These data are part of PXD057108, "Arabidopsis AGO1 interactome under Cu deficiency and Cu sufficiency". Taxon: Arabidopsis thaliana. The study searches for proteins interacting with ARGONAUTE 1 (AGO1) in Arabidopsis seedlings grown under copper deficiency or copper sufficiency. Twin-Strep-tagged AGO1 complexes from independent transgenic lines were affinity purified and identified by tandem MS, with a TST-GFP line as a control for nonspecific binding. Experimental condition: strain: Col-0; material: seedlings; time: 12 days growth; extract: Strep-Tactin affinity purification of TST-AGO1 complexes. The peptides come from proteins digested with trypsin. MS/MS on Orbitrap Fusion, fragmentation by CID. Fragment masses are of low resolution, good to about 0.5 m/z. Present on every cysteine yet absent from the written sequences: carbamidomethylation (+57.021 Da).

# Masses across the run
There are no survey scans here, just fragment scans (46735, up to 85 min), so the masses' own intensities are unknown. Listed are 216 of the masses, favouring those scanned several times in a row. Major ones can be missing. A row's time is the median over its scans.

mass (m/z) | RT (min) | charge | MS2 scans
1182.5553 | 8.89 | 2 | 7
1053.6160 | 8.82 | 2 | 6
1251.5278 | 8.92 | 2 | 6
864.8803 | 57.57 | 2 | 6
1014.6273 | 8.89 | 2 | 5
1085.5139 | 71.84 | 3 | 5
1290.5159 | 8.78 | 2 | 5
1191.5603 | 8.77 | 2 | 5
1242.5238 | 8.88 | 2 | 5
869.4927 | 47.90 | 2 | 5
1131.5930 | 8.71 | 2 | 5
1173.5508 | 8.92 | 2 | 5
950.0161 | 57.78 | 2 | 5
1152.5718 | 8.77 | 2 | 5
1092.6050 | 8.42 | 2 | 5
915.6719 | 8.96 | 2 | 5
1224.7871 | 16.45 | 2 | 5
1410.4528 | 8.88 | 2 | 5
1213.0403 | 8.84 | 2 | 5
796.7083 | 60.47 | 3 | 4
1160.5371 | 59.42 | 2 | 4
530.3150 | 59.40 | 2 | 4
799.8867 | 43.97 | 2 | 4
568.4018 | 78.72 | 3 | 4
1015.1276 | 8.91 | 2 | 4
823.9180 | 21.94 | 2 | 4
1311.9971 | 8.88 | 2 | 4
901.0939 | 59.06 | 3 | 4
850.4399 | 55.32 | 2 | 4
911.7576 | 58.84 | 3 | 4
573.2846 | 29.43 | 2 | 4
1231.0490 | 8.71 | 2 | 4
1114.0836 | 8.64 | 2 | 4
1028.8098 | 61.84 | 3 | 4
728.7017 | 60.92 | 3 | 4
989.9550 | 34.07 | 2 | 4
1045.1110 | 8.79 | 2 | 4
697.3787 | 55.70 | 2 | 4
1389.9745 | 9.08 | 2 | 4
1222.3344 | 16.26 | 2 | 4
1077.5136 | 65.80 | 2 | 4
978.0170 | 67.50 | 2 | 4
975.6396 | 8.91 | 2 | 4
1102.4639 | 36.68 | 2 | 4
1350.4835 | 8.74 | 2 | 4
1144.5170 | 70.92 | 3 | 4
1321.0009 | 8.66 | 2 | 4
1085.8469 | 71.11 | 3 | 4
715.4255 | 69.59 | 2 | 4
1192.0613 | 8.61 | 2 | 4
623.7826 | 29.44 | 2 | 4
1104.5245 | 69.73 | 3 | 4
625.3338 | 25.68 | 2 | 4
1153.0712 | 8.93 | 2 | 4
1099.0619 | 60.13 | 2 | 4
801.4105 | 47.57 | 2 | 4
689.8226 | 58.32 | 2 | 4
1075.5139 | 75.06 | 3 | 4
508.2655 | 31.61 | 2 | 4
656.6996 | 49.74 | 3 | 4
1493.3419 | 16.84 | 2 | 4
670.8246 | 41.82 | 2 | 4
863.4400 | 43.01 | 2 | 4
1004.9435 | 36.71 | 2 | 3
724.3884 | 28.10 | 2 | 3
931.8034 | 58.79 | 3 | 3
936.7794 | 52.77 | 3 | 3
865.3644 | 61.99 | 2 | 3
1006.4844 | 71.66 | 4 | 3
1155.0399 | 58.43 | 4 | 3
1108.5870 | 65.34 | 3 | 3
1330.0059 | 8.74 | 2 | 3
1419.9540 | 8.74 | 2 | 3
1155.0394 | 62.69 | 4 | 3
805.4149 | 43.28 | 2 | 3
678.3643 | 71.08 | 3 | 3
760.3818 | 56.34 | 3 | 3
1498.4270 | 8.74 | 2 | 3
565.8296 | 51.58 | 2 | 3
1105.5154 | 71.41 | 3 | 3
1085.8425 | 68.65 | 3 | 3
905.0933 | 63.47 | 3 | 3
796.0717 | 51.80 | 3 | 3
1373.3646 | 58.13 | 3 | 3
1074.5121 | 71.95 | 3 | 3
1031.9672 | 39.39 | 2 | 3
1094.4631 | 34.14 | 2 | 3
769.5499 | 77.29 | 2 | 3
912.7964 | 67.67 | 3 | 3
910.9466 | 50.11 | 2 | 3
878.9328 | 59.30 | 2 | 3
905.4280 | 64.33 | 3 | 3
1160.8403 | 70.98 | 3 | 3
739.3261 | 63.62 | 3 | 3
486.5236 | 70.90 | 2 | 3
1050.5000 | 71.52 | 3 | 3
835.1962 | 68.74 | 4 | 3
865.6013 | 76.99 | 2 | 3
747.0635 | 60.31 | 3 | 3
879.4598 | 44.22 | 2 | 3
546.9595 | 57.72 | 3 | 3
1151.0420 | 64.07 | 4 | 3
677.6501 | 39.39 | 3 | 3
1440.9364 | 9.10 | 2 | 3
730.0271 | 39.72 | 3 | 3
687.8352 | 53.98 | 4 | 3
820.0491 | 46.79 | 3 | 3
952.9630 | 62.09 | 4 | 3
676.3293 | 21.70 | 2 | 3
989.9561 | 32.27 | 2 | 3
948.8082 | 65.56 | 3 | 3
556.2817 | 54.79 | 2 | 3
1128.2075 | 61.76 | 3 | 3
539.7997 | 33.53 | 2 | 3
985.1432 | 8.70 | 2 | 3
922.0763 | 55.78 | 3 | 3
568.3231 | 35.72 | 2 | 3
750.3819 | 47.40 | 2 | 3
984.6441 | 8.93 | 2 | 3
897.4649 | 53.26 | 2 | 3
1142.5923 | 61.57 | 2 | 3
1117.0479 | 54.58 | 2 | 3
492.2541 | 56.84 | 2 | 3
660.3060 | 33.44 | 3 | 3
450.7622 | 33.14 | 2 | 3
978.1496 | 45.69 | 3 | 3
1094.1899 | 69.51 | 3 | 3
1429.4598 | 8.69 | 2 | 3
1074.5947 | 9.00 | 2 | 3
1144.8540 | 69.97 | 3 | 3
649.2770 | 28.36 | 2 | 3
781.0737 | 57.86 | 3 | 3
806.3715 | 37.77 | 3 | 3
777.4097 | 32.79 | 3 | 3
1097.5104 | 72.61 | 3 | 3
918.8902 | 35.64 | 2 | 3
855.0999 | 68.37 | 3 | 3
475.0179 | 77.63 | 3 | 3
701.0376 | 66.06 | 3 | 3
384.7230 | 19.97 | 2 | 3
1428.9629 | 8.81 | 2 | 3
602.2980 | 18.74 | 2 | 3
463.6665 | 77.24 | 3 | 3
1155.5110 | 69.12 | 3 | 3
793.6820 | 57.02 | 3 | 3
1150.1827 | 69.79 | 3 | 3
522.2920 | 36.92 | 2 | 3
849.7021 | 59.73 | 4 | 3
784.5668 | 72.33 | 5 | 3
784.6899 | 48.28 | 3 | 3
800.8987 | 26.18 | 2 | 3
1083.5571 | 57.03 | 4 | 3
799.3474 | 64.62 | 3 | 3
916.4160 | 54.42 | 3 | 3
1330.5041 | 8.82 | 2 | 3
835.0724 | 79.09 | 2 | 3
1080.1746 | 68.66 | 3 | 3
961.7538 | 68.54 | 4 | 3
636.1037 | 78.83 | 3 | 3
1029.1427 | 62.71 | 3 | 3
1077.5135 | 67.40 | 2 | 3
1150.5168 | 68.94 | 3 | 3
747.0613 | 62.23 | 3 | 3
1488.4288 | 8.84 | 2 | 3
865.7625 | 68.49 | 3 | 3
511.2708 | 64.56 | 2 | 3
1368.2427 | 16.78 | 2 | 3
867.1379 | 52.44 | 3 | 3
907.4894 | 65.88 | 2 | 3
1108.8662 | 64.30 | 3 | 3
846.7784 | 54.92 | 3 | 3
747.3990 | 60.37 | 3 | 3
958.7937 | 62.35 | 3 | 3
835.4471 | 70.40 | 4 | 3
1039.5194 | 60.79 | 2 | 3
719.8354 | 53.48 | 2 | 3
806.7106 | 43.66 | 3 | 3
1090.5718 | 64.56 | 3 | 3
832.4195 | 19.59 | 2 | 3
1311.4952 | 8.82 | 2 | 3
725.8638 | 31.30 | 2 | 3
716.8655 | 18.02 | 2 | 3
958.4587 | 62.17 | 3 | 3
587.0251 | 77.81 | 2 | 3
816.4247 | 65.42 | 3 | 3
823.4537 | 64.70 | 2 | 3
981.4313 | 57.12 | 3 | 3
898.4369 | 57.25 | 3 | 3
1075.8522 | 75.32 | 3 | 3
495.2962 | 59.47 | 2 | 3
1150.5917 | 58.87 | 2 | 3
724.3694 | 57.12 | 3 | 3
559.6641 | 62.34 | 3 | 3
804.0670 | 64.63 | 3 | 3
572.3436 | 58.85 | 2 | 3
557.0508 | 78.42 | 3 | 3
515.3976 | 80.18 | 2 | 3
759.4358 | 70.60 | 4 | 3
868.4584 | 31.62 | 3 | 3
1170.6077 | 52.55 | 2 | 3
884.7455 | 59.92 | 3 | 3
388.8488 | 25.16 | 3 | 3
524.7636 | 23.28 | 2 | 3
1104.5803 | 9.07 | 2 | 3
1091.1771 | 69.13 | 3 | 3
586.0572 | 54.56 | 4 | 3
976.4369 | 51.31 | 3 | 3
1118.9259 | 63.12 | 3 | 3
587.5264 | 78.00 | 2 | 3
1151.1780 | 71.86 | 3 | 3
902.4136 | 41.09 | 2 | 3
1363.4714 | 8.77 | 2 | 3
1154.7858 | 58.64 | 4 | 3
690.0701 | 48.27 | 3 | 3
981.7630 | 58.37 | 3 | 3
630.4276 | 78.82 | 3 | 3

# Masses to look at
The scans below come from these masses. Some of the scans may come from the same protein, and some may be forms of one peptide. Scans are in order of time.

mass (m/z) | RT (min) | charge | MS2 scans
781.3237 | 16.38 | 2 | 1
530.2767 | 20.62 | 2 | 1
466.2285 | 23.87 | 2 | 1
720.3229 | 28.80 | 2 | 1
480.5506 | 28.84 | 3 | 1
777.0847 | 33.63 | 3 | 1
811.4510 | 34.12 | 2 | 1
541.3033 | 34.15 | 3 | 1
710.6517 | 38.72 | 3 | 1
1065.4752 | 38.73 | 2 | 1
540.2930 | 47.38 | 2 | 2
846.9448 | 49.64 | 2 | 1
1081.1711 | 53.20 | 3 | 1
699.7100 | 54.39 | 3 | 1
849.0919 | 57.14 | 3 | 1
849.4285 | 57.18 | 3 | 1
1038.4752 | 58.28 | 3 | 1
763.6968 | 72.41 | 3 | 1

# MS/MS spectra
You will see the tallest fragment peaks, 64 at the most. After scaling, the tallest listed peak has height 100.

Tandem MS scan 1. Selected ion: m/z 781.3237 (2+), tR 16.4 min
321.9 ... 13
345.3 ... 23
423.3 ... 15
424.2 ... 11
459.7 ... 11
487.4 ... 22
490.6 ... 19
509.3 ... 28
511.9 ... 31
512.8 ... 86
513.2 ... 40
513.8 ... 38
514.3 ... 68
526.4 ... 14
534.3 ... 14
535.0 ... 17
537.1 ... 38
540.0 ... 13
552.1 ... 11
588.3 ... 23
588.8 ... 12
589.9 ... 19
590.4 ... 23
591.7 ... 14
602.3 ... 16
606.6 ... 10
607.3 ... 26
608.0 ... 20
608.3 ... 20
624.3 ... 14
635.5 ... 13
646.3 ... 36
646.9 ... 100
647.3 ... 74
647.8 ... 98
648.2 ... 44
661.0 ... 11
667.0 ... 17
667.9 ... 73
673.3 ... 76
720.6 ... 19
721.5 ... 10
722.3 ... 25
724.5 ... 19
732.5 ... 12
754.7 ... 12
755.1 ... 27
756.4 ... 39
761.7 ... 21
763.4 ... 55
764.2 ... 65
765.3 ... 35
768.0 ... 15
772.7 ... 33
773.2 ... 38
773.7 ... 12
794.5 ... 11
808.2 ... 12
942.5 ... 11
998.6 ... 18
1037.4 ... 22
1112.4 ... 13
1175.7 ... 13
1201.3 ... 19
Match: SENGHDDGESTASAGK
Confidence: 0.90
Other candidates: none found
Protein: Calcium-binding EF hand family protein (AN1_LOCUS2300, A0A654ECX6)
What each peak is: 534.3 (y6) | 673.3 (y14++) | 755.1 (b7) | 772.7 (precursor-H2O++) | 773.2 (precursor-NH3++) | 1037.4 (y11) | 1112.4 (b11-NH3)

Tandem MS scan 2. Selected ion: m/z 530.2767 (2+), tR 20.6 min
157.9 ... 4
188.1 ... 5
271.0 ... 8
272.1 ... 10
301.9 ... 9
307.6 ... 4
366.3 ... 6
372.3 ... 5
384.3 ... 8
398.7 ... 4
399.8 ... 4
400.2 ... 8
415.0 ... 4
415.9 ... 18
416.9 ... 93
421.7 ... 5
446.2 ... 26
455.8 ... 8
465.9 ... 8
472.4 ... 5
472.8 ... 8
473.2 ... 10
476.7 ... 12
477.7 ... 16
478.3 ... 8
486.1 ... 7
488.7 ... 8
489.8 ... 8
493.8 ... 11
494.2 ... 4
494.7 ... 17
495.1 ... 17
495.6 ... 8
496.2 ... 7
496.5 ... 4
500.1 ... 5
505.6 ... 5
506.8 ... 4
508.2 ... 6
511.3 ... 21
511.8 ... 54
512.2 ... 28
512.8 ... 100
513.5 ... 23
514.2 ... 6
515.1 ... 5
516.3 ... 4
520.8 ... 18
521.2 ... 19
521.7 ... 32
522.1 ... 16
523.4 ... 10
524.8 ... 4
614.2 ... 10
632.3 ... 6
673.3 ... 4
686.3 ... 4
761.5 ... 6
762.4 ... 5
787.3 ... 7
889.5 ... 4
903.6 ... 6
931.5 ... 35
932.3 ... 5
Match: KGIEADSSPR
Confidence: 0.90
Other candidates: none found
Protein: Calcium-binding EF hand family protein (AN1_LOCUS2300, A0A654ECX6)
What each peak is: 271.0 (a3) | 272.1 (y2) | 400.2 (a4) | 446.2 (y4) | 521.2 (precursor-H2O++) | 614.2 (b6) | 632.3 (y6) | 931.5 (y9) | 932.3 (y9 isotope)

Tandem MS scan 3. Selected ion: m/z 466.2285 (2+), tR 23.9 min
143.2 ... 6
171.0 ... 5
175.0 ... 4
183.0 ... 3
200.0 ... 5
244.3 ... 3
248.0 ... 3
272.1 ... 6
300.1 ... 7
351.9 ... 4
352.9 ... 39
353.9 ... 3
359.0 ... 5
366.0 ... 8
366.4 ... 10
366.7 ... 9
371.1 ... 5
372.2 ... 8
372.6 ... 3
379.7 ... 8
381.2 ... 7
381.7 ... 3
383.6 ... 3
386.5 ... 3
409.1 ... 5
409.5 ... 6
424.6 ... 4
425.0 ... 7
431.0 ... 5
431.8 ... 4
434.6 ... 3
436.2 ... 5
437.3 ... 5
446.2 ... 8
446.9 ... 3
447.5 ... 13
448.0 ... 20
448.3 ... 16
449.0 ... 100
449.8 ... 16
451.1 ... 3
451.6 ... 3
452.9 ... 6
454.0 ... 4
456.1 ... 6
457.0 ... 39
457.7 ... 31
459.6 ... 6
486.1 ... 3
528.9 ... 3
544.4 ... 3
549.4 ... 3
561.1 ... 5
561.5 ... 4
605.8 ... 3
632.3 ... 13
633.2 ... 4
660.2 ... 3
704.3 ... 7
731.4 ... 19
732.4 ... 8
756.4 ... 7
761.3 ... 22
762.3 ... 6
Against scan 2, the neutral mass is about 128.10 Da lighter. Shared peaks include scan 2's y4 and y6. Shifted by that mass: scan 2's b6 to 486.1 (b5 here).
Match: GIEADSSPR
Confidence: 0.99
Other candidates: none found
Protein: Calcium-binding EF hand family protein (AN1_LOCUS2300, A0A654ECX6)
What each peak is: 143.2 (a2) | 171.0 (b2) | 175.0 (y1) | 300.1 (b3) | 359.0 (y3) | 371.1 (b4) | 372.2 (y7-H2O++) | 446.2 (y4) | 457.0 (precursor-H2O++) | 486.1 (b5) | 632.3 (y6) | 633.2 (y6 isotope) | 660.2 (b7) | 761.3 (y7) | 762.3 (y7 isotope)

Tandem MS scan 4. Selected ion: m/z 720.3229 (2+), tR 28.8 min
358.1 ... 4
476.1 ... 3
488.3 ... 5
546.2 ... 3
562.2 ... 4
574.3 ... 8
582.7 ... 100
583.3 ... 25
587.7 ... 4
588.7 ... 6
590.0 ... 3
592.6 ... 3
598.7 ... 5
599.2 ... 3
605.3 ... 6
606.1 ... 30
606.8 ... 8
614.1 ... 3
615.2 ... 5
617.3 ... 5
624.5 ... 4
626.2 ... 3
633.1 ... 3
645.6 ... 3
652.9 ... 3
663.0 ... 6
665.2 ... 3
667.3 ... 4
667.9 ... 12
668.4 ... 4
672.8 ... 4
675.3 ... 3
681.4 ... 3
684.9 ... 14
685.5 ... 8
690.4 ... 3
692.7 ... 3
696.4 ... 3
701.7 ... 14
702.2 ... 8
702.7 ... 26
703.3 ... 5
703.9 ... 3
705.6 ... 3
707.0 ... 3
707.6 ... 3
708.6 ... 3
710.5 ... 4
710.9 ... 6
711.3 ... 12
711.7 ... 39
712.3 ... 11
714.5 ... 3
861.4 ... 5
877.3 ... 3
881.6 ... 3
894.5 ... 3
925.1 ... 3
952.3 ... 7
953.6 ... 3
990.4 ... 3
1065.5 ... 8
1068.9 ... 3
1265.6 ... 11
Match: CDNRYNEIAER
Confidence: 0.99
Other candidates: none found
Protein: Calcium-binding EF hand family protein (AN1_LOCUS2300, A0A654ECX6)
What each peak is: 488.3 (y4) | 546.2 (b4) | 582.7 (y9++) | 617.3 (y5) | 711.7 (precursor-H2O++) | 894.5 (y7) | 952.3 (b7) | 1065.5 (b8) | 1265.6 (b10)

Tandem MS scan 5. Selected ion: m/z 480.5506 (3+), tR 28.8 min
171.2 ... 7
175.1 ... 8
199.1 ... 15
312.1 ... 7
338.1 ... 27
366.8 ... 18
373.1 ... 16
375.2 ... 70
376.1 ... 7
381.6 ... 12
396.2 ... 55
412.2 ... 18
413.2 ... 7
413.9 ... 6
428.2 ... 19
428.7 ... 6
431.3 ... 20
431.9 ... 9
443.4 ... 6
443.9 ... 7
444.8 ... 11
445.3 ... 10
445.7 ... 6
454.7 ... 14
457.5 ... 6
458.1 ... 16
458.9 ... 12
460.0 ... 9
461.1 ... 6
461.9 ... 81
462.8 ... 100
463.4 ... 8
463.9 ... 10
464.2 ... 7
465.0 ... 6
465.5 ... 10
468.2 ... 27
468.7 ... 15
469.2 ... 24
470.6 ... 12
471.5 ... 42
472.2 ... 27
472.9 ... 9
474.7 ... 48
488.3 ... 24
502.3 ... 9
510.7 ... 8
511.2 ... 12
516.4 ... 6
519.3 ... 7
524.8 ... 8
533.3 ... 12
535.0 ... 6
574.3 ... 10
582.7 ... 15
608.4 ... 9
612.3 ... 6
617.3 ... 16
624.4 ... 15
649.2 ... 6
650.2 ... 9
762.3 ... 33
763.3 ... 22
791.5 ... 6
The same neutral mass as scan 4, in a different charge state and at about the same time. Shared peaks include scan 4's y4, y5 and y9++.
Match: CDNRYNEIAER
Confidence: 0.95
Other candidates: none found
Protein: Calcium-binding EF hand family protein (AN1_LOCUS2300, A0A654ECX6)
What each peak is: 175.1 (y1) | 373.1 (b3-NH3) | 375.2 (y3) | 376.1 (y3 isotope) | 412.2 (b6++) | 474.7 (precursor-H2O+++) | 488.3 (y4) | 533.3 (b8++) | 582.7 (y9++) | 617.3 (y5) | 624.4 (b10-H2O++)

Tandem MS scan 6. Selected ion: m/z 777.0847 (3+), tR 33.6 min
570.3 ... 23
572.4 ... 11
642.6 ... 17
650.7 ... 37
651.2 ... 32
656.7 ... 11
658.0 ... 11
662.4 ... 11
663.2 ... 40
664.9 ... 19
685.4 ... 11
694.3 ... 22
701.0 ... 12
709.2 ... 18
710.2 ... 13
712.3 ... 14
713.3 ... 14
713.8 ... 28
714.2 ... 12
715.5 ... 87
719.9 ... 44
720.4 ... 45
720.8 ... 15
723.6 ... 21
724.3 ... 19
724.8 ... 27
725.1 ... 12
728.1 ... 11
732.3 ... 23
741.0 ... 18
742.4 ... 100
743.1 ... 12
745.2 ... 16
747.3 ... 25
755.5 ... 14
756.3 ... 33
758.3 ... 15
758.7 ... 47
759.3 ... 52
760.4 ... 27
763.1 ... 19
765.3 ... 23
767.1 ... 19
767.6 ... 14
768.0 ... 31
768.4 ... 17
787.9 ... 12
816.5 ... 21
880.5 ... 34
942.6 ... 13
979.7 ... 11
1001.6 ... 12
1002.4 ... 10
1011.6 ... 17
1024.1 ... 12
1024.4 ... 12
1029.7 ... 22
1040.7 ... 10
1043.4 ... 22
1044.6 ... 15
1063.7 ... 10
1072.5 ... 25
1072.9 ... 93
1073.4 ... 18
Match: GKPPRPVPLSPSDGM(ox)VQPTQPK
Confidence: 0.99
Other candidates: none found
Protein: Calcium-binding EF hand family protein (AN1_LOCUS2300, A0A654ECX6)
What each peak is: 570.3 (y5) | 651.2 (y12++) | 664.9 (b13++) | 694.3 (y13++) | 715.5 (y20+++ or b7-NH3) | 767.1 (b15++) | 816.5 (b16++) | 880.5 (b17++) | 942.6 (b9) | 979.7 (b19++) | 1001.6 (y9) | 1011.6 (b10-H2O) | 1024.1 (y19++) | 1029.7 (b10) | 1072.9 (y20++)

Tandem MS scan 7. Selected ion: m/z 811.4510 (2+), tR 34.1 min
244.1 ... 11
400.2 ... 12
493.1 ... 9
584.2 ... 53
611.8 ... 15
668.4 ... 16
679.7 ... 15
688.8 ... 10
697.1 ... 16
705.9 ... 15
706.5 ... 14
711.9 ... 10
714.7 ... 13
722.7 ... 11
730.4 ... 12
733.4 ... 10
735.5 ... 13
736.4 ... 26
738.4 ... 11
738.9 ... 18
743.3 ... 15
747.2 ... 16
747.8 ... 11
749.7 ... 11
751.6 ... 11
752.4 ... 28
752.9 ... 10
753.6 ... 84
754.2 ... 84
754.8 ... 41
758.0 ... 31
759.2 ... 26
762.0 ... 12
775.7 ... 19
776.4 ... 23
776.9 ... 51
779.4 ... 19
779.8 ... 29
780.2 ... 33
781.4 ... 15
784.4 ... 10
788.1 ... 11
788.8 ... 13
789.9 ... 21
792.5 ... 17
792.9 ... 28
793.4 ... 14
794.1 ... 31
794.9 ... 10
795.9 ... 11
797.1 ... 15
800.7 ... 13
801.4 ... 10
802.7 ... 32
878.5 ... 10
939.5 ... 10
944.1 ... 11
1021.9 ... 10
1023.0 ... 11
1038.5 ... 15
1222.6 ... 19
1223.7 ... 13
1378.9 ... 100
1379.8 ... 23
Match: VSNVPSNQLVPKDPK
Confidence: 0.99
Other candidates: none found
Protein: Calcium-binding EF hand family protein (AN1_LOCUS2300, A0A654ECX6)
What each peak is: 244.1 (y2) | 400.2 (b4) | 584.2 (y5 or b6) | 611.8 (y11++) | 762.0 (y14++) | 779.4 (y7-NH3) | 802.7 (precursor-H2O++) | 939.5 (b9) | 1038.5 (y9 or b10) | 1222.6 (y11) | 1223.7 (y11 isotope) | 1378.9 (b13) | 1379.8 (b13 isotope)

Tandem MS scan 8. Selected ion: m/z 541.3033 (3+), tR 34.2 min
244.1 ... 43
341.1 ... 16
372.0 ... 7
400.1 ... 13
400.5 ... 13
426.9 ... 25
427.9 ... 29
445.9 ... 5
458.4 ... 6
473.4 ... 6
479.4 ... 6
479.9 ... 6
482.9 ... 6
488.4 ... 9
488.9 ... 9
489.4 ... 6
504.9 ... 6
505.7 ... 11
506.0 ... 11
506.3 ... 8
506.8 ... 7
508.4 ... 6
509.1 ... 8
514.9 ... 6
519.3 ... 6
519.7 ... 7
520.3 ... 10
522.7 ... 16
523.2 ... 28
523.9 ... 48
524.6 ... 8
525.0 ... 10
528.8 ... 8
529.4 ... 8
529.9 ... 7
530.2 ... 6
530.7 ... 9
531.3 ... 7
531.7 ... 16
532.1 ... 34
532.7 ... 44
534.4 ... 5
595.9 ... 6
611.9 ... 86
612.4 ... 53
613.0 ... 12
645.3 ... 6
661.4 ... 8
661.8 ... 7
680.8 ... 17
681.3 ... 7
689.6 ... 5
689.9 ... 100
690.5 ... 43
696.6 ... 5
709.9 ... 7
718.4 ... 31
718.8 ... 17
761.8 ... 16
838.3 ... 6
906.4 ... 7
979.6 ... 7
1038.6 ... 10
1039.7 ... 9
Same neutral mass as scan 7, in a different charge state and at about the same time. Recurring here: that scan's b4, y2, y11++ and y14++.
Match: VSNVPSNQLVPKDPK
Confidence: 0.99
Other candidates: none found
Protein: Calcium-binding EF hand family protein (AN1_LOCUS2300, A0A654ECX6)
What each peak is: 244.1 (y2) | 400.1 (b4) | 520.3 (y9++ or b10++) | 611.9 (y11++) | 661.4 (y12++) | 680.8 (b13-H2O++) | 689.9 (b13++) | 718.4 (y13++) | 761.8 (y14++) | 1038.6 (y9 or b10)

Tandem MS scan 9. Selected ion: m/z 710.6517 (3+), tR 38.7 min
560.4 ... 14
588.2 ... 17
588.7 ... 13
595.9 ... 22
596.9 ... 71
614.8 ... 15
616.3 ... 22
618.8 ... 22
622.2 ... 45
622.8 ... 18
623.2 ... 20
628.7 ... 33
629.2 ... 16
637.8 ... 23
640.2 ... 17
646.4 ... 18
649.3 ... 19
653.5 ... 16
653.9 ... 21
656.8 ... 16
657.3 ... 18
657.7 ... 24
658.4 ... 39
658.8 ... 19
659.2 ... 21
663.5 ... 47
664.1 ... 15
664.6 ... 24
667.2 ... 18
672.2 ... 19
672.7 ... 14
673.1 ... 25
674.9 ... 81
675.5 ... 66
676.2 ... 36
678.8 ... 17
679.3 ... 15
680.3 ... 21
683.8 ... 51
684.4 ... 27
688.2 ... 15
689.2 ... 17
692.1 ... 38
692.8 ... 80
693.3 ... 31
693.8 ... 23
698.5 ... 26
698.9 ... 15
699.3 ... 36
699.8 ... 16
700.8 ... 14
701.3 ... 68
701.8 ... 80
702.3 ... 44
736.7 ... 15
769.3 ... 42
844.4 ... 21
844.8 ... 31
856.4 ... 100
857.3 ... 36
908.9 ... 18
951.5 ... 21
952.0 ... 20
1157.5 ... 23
Match: EVDVSSKEGEDVSFSDADSK
Confidence: 0.90
Other candidates: none found
Protein: Calcium-binding EF hand family protein (AN1_LOCUS2300, A0A654ECX6)
What each peak is: 622.2 (y6) | 628.7 (y12++) | 637.8 (b12++) | 769.3 (y7) | 844.8 (y16++) | 856.4 (y8) | 857.3 (y8 isotope) | 951.5 (y18++)

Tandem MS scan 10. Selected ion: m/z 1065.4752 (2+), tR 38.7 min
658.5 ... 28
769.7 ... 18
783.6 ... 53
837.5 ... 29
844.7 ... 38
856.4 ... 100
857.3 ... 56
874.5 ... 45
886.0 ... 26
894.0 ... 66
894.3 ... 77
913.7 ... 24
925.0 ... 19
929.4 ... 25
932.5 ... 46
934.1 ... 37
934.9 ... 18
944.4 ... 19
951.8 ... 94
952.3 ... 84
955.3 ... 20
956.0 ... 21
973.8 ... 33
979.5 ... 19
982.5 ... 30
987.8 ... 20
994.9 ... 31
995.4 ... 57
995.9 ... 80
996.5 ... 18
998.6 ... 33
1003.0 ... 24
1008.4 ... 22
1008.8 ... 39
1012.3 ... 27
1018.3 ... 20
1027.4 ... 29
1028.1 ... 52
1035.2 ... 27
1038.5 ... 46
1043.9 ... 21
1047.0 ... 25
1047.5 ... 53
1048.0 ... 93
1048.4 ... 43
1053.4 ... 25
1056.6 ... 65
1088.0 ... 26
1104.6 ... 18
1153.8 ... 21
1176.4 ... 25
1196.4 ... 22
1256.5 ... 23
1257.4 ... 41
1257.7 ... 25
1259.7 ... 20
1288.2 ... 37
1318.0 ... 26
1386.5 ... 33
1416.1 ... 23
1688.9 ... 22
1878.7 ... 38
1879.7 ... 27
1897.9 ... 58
Same neutral mass as scan 9, in a different charge state and at about the same time. The peaks in common include that scan's y8, y16++ and y18++.
Match: EVDVSSKEGEDVSFSDADSK
Confidence: 0.90
Other candidates: none found
Protein: Calcium-binding EF hand family protein (AN1_LOCUS2300, A0A654ECX6)
What each peak is: 844.7 (y16++) | 856.4 (y8) | 857.3 (y8 isotope) | 874.5 (b8) | 894.3 (y17++) | 951.8 (y18++) | 955.3 (y9) | 1053.4 (y10-NH3) | 1056.6 (precursor-H2O++) | 1256.5 (y12) | 1878.7 (b18-H2O) | 1879.7 (b18-H2O isotope)

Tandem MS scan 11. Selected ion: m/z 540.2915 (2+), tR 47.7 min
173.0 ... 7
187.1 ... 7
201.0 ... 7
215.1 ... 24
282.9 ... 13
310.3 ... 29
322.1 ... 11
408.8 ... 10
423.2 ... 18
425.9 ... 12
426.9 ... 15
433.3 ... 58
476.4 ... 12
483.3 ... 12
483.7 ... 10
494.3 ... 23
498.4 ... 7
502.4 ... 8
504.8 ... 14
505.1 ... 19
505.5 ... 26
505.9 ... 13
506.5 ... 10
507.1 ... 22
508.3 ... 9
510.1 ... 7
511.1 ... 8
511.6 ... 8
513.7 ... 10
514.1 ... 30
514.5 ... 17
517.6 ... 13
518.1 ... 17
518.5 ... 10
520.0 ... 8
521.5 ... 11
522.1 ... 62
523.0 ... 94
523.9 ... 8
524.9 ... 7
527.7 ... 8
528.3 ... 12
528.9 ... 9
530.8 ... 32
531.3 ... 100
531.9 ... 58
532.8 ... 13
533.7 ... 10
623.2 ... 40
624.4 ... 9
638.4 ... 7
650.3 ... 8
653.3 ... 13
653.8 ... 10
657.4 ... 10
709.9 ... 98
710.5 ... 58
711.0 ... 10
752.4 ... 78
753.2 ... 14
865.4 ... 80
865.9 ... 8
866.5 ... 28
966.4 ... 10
Match: LTIEEATFR
Confidence: 0.99
Other candidates: none found
Protein: Calcium-binding EF hand family protein (AN1_LOCUS2300, A0A654ECX6)
What each peak is: 187.1 (a2) | 215.1 (b2) | 310.3 (b3-H2O) | 322.1 (y2) | 423.2 (y3) | 433.3 (y7++) | 483.7 (y8++) | 494.3 (y4) | 531.3 (precursor-H2O++) | 623.2 (y5) | 624.4 (y5 isotope) | 657.4 (b6) | 752.4 (y6) | 753.2 (y6 isotope) | 865.4 (y7) | 966.4 (y8)

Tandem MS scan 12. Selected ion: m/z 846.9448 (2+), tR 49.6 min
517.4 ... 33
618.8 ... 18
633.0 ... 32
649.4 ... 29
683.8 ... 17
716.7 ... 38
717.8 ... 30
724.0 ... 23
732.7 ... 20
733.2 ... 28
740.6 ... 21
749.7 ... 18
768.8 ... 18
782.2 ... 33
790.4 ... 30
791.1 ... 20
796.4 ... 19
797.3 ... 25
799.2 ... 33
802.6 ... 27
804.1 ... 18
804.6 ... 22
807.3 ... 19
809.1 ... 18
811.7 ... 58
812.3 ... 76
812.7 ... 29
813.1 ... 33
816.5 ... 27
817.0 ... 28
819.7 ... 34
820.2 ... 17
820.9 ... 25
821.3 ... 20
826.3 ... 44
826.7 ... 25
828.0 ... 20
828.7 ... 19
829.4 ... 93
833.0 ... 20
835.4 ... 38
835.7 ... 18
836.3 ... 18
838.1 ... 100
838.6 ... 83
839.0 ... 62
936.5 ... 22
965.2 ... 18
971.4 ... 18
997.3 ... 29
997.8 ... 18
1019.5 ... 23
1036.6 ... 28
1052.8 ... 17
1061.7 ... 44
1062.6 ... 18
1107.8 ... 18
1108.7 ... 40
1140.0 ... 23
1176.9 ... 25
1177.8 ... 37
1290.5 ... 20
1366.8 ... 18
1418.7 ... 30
Compared with scan 11, this peptide measures about 613.31 Da heavier. Shifted by that mass, divided by the ion's charge: scan 11's y3 to 1036.6 (y8 here), y4 to 1107.8 (y9 here), y8++ to 790.4 (y13++ here).
Match: LTIEEATFRDIQEK
Confidence: 0.99
Other candidates: none found
Protein: Calcium-binding EF hand family protein (AN1_LOCUS2300, A0A654ECX6)
What each peak is: 517.4 (y4) | 618.8 (y10++) | 790.4 (y13++) | 838.1 (precursor-H2O++) | 1019.5 (y8-NH3) | 1036.6 (y8) | 1061.7 (b9) | 1062.6 (b9 isotope) | 1107.8 (y9)

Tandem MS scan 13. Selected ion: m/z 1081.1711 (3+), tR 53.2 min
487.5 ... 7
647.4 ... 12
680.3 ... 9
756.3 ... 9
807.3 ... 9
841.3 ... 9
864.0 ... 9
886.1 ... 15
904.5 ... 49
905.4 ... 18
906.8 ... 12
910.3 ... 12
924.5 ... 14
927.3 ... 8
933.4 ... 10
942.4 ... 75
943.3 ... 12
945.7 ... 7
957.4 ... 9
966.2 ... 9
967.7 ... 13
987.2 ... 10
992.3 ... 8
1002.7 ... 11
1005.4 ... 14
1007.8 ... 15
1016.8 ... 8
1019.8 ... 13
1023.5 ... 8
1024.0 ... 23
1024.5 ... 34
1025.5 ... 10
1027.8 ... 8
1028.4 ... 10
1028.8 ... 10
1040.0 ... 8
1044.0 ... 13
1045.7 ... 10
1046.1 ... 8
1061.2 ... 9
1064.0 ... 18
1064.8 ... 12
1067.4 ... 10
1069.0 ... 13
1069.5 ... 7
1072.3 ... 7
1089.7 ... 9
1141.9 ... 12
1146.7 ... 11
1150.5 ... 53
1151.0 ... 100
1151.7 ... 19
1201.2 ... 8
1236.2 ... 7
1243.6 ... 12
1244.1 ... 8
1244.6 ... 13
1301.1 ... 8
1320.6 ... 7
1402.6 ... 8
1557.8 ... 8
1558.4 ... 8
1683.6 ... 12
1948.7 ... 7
Match: KSYFDDSVPSTPAYSTSDFGGKPFASETPR
Confidence: 0.90
Other candidates: none found
Protein: Calcium-binding EF hand family protein (AN1_LOCUS2300, A0A654ECX6)
What each peak is: 647.4 (y12++) | 756.3 (b6) | 807.3 (y7) | 904.5 (y8) | 905.4 (y8 isotope) | 942.4 (b8) | 943.3 (b8 isotope) | 957.4 (b27+++) | 966.2 (b18-H2O++) | 1023.5 (b29+++) | 1089.7 (y10) | 1146.7 (y11) | 1151.0 (y22++) | 1243.6 (y24++) | 1301.1 (y25++) | 1683.6 (y16) | 1948.7 (b18)

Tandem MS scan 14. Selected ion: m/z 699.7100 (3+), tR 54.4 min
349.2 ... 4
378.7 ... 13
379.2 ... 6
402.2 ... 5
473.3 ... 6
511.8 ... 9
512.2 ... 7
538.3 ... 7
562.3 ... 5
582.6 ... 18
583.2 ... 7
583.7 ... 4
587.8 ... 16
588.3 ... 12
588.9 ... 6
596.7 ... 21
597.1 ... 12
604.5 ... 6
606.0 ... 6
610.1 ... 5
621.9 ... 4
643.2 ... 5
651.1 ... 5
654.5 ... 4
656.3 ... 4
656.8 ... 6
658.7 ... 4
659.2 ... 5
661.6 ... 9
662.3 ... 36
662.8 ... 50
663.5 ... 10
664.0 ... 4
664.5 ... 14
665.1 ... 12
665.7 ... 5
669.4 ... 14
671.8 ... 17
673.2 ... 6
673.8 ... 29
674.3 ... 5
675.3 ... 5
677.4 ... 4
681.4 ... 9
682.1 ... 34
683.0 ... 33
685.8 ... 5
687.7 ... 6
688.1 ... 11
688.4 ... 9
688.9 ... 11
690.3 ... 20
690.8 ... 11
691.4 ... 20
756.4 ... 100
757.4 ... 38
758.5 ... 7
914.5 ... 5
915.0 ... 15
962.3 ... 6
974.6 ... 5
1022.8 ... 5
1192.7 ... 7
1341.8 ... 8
Match: GVLPATQAQGVTSMPSVAAGVR
Confidence: 0.90
Other candidates: none found
Protein: Calcium-binding EF hand family protein (AN1_LOCUS2300, A0A654ECX6)
What each peak is: 349.2 (b4-H2O) | 378.7 (y8++) | 402.2 (y4) | 473.3 (y5) | 511.8 (b11++) | 538.3 (y11++) | 562.3 (b12++) | 587.8 (y12++) | 596.7 (b13-H2O++) | 606.0 (b13++) | 662.8 (b14-H2O++) | 756.4 (y8) | 757.4 (y8 isotope) | 915.0 (y19++) | 974.6 (y10) | 1341.8 (b14)

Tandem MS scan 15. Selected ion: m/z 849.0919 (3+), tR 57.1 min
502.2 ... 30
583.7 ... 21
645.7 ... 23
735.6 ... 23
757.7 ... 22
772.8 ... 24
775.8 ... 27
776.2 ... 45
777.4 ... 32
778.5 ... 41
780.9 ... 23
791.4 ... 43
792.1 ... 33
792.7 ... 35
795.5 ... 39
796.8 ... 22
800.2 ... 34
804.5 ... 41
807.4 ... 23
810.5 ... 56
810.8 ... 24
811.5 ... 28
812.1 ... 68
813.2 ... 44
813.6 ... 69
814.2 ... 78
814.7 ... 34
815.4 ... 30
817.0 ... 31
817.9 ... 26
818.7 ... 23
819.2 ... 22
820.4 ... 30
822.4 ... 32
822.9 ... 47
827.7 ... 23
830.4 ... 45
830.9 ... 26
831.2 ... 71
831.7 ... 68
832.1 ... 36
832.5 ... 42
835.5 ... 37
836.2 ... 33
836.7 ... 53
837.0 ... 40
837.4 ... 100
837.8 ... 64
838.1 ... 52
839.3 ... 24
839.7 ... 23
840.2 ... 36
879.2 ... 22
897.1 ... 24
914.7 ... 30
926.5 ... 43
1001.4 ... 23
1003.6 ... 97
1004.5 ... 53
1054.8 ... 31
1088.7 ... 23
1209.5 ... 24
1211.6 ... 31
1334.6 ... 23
Match: KSFFDDSVPSTPAYPGNLFAEKK
Confidence: 0.90
Other candidates: none found
Protein: Calcium-binding EF hand family protein (AN1_LOCUS2300, A0A654ECX6)
What each peak is: 645.7 (b12-H2O++) | 735.6 (y6) | 810.5 (y15++) | 820.4 (b15++) | 897.1 (b17-H2O++) | 926.5 (b8) | 1003.6 (y9) | 1004.5 (y9 isotope) | 1209.5 (y22++) | 1211.6 (b11) | 1334.6 (y12)

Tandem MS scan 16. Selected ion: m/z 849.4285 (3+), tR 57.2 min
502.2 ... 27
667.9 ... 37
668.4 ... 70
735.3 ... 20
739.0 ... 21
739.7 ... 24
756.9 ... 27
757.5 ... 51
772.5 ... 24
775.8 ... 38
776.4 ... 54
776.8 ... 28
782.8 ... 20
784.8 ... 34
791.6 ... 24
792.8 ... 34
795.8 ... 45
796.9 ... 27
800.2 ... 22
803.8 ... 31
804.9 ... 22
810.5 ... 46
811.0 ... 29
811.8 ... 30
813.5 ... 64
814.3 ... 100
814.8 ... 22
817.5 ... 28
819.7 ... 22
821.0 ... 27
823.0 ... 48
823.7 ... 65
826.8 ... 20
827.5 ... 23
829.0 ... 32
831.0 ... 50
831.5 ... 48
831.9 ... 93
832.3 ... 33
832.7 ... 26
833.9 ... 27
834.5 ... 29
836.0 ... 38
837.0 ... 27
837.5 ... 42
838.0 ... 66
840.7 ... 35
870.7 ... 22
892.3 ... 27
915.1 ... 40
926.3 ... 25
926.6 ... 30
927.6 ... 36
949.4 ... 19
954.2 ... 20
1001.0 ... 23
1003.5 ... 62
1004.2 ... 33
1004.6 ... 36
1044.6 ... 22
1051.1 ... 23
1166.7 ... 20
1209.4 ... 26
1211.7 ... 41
Match: KSFFDDSVPSTPAYPGNLFAEKK picked at isotope +1
Confidence: 0.80
Other candidates: none found
Protein: Calcium-binding EF hand family protein (AN1_LOCUS2300, A0A654ECX6), if the peptide is right
What each peak is: 667.9 (y12++) | 735.3 (y6) | 810.5 (y15++) | 827.5 (b7) | 926.6 (b8) | 1003.5 (y9) | 1166.7 (y10) | 1209.4 (y22++)

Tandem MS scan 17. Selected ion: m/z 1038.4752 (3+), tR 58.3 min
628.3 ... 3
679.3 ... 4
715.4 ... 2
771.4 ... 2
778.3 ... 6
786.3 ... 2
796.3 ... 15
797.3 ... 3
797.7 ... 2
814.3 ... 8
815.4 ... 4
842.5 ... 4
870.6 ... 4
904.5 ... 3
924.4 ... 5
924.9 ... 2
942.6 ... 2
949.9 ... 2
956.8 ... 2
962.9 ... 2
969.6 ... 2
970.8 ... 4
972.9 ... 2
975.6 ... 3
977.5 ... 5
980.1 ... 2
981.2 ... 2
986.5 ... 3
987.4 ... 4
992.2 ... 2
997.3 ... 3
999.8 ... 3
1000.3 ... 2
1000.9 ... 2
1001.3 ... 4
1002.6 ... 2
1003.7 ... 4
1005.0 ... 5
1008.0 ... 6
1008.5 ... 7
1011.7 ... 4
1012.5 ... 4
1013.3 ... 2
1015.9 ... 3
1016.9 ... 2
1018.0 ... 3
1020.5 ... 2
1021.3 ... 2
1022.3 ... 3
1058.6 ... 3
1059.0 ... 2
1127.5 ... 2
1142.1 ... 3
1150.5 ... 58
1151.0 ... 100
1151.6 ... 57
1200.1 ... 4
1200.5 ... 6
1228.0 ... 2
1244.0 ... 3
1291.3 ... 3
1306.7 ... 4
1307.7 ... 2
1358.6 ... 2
Compared with scan 13, this peptide measures about 128.09 Da lighter. The peaks in common include that scan's y8 and y22++. Shifted by that mass: that scan's b6 to 628.3 (b5 here), b8 to 814.3 (b7 here).
Match: SYFDDSVPSTPAYSTSDFGGKPFASETPR
Confidence: 0.90
Other candidates: none found
Protein: Calcium-binding EF hand family protein (AN1_LOCUS2300, A0A654ECX6)
What each peak is: 628.3 (b5) | 715.4 (b6) | 796.3 (b7-H2O) | 797.3 (b7-H2O isotope) | 814.3 (b7) | 815.4 (b7 isotope) | 904.5 (y8) | 1151.0 (y22++)

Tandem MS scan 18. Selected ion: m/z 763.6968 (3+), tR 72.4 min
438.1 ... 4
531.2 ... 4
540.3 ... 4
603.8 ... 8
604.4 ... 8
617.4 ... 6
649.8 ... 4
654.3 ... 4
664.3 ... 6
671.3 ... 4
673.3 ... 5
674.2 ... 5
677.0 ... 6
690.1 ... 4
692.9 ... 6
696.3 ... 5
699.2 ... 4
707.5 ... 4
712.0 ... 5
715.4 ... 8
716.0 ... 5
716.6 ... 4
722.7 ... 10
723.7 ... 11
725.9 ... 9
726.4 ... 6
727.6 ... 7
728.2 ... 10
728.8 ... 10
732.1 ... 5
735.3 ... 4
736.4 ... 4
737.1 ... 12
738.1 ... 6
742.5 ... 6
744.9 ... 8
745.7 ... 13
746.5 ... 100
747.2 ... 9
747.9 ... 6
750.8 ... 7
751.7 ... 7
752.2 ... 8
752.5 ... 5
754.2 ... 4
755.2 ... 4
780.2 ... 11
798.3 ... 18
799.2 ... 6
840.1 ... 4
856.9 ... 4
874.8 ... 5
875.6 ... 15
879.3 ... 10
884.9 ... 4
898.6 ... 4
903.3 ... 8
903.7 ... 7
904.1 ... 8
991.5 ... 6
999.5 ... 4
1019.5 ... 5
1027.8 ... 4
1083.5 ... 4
Match: SFFDDSVPSTPAYPGNLFAEK
Confidence: 0.90
Other candidates: none found
Protein: Calcium-binding EF hand family protein (AN1_LOCUS2300, A0A654ECX6)
What each peak is: 603.8 (y11++) | 699.2 (b6) | 746.5 (y14++) | 780.2 (b7-H2O) | 798.3 (b7) | 799.2 (b7 isotope) | 875.6 (y8) | 1083.5 (b10)

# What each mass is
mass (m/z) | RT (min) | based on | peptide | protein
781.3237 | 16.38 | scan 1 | SENGHDDGESTASAGK | Calcium-binding EF hand family protein (A0A654ECX6)
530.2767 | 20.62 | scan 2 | KGIEADSSPR | Calcium-binding EF hand family protein (A0A654ECX6)
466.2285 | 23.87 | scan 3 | GIEADSSPR | Calcium-binding EF hand family protein (A0A654ECX6)
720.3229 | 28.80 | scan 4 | CDNRYNEIAER | Calcium-binding EF hand family protein (A0A654ECX6)
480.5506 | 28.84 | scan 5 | CDNRYNEIAER | Calcium-binding EF hand family protein (A0A654ECX6)
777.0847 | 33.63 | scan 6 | GKPPRPVPLSPSDGM(ox)VQPTQPK | Calcium-binding EF hand family protein (A0A654ECX6)
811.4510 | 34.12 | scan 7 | VSNVPSNQLVPKDPK | Calcium-binding EF hand family protein (A0A654ECX6)
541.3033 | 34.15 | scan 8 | VSNVPSNQLVPKDPK | Calcium-binding EF hand family protein (A0A654ECX6)
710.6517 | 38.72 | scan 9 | EVDVSSKEGEDVSFSDADSK | Calcium-binding EF hand family protein (A0A654ECX6)
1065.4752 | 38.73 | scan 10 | EVDVSSKEGEDVSFSDADSK | Calcium-binding EF hand family protein (A0A654ECX6)
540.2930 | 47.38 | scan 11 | LTIEEATFR | Calcium-binding EF hand family protein (A0A654ECX6)
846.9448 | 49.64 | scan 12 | LTIEEATFRDIQEK | Calcium-binding EF hand family protein (A0A654ECX6)
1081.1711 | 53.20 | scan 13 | KSYFDDSVPSTPAYSTSDFGGKPFASETPR | Calcium-binding EF hand family protein (A0A654ECX6)
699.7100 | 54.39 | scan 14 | GVLPATQAQGVTSMPSVAAGVR | Calcium-binding EF hand family protein (A0A654ECX6)
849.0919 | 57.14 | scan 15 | KSFFDDSVPSTPAYPGNLFAEKK | Calcium-binding EF hand family protein (A0A654ECX6)
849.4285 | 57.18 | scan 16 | KSFFDDSVPSTPAYPGNLFAEKK picked at isotope +1 (uncertain) | Calcium-binding EF hand family protein (A0A654ECX6), if the peptide is right
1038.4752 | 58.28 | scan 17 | SYFDDSVPSTPAYSTSDFGGKPFASETPR | Calcium-binding EF hand family protein (A0A654ECX6)
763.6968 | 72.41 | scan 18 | SFFDDSVPSTPAYPGNLFAEK | Calcium-binding EF hand family protein (A0A654ECX6)

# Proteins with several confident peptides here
- Scans 1, 2, 3, 4, 5, 6, 7, 8, 9, 10, 11, 12, 13, 14, 15, 17 and 18: 14 peptides of Calcium-binding EF hand family protein (AN1_LOCUS2300, A0A654ECX6). These scans cover residues 117-138, 269-283, 551-572, 669-679, 708-721, 833-852, 890-899, 905-920, 1026-1048 and 1070-1099 of its 1248 residues. Scan 16 may belong here too.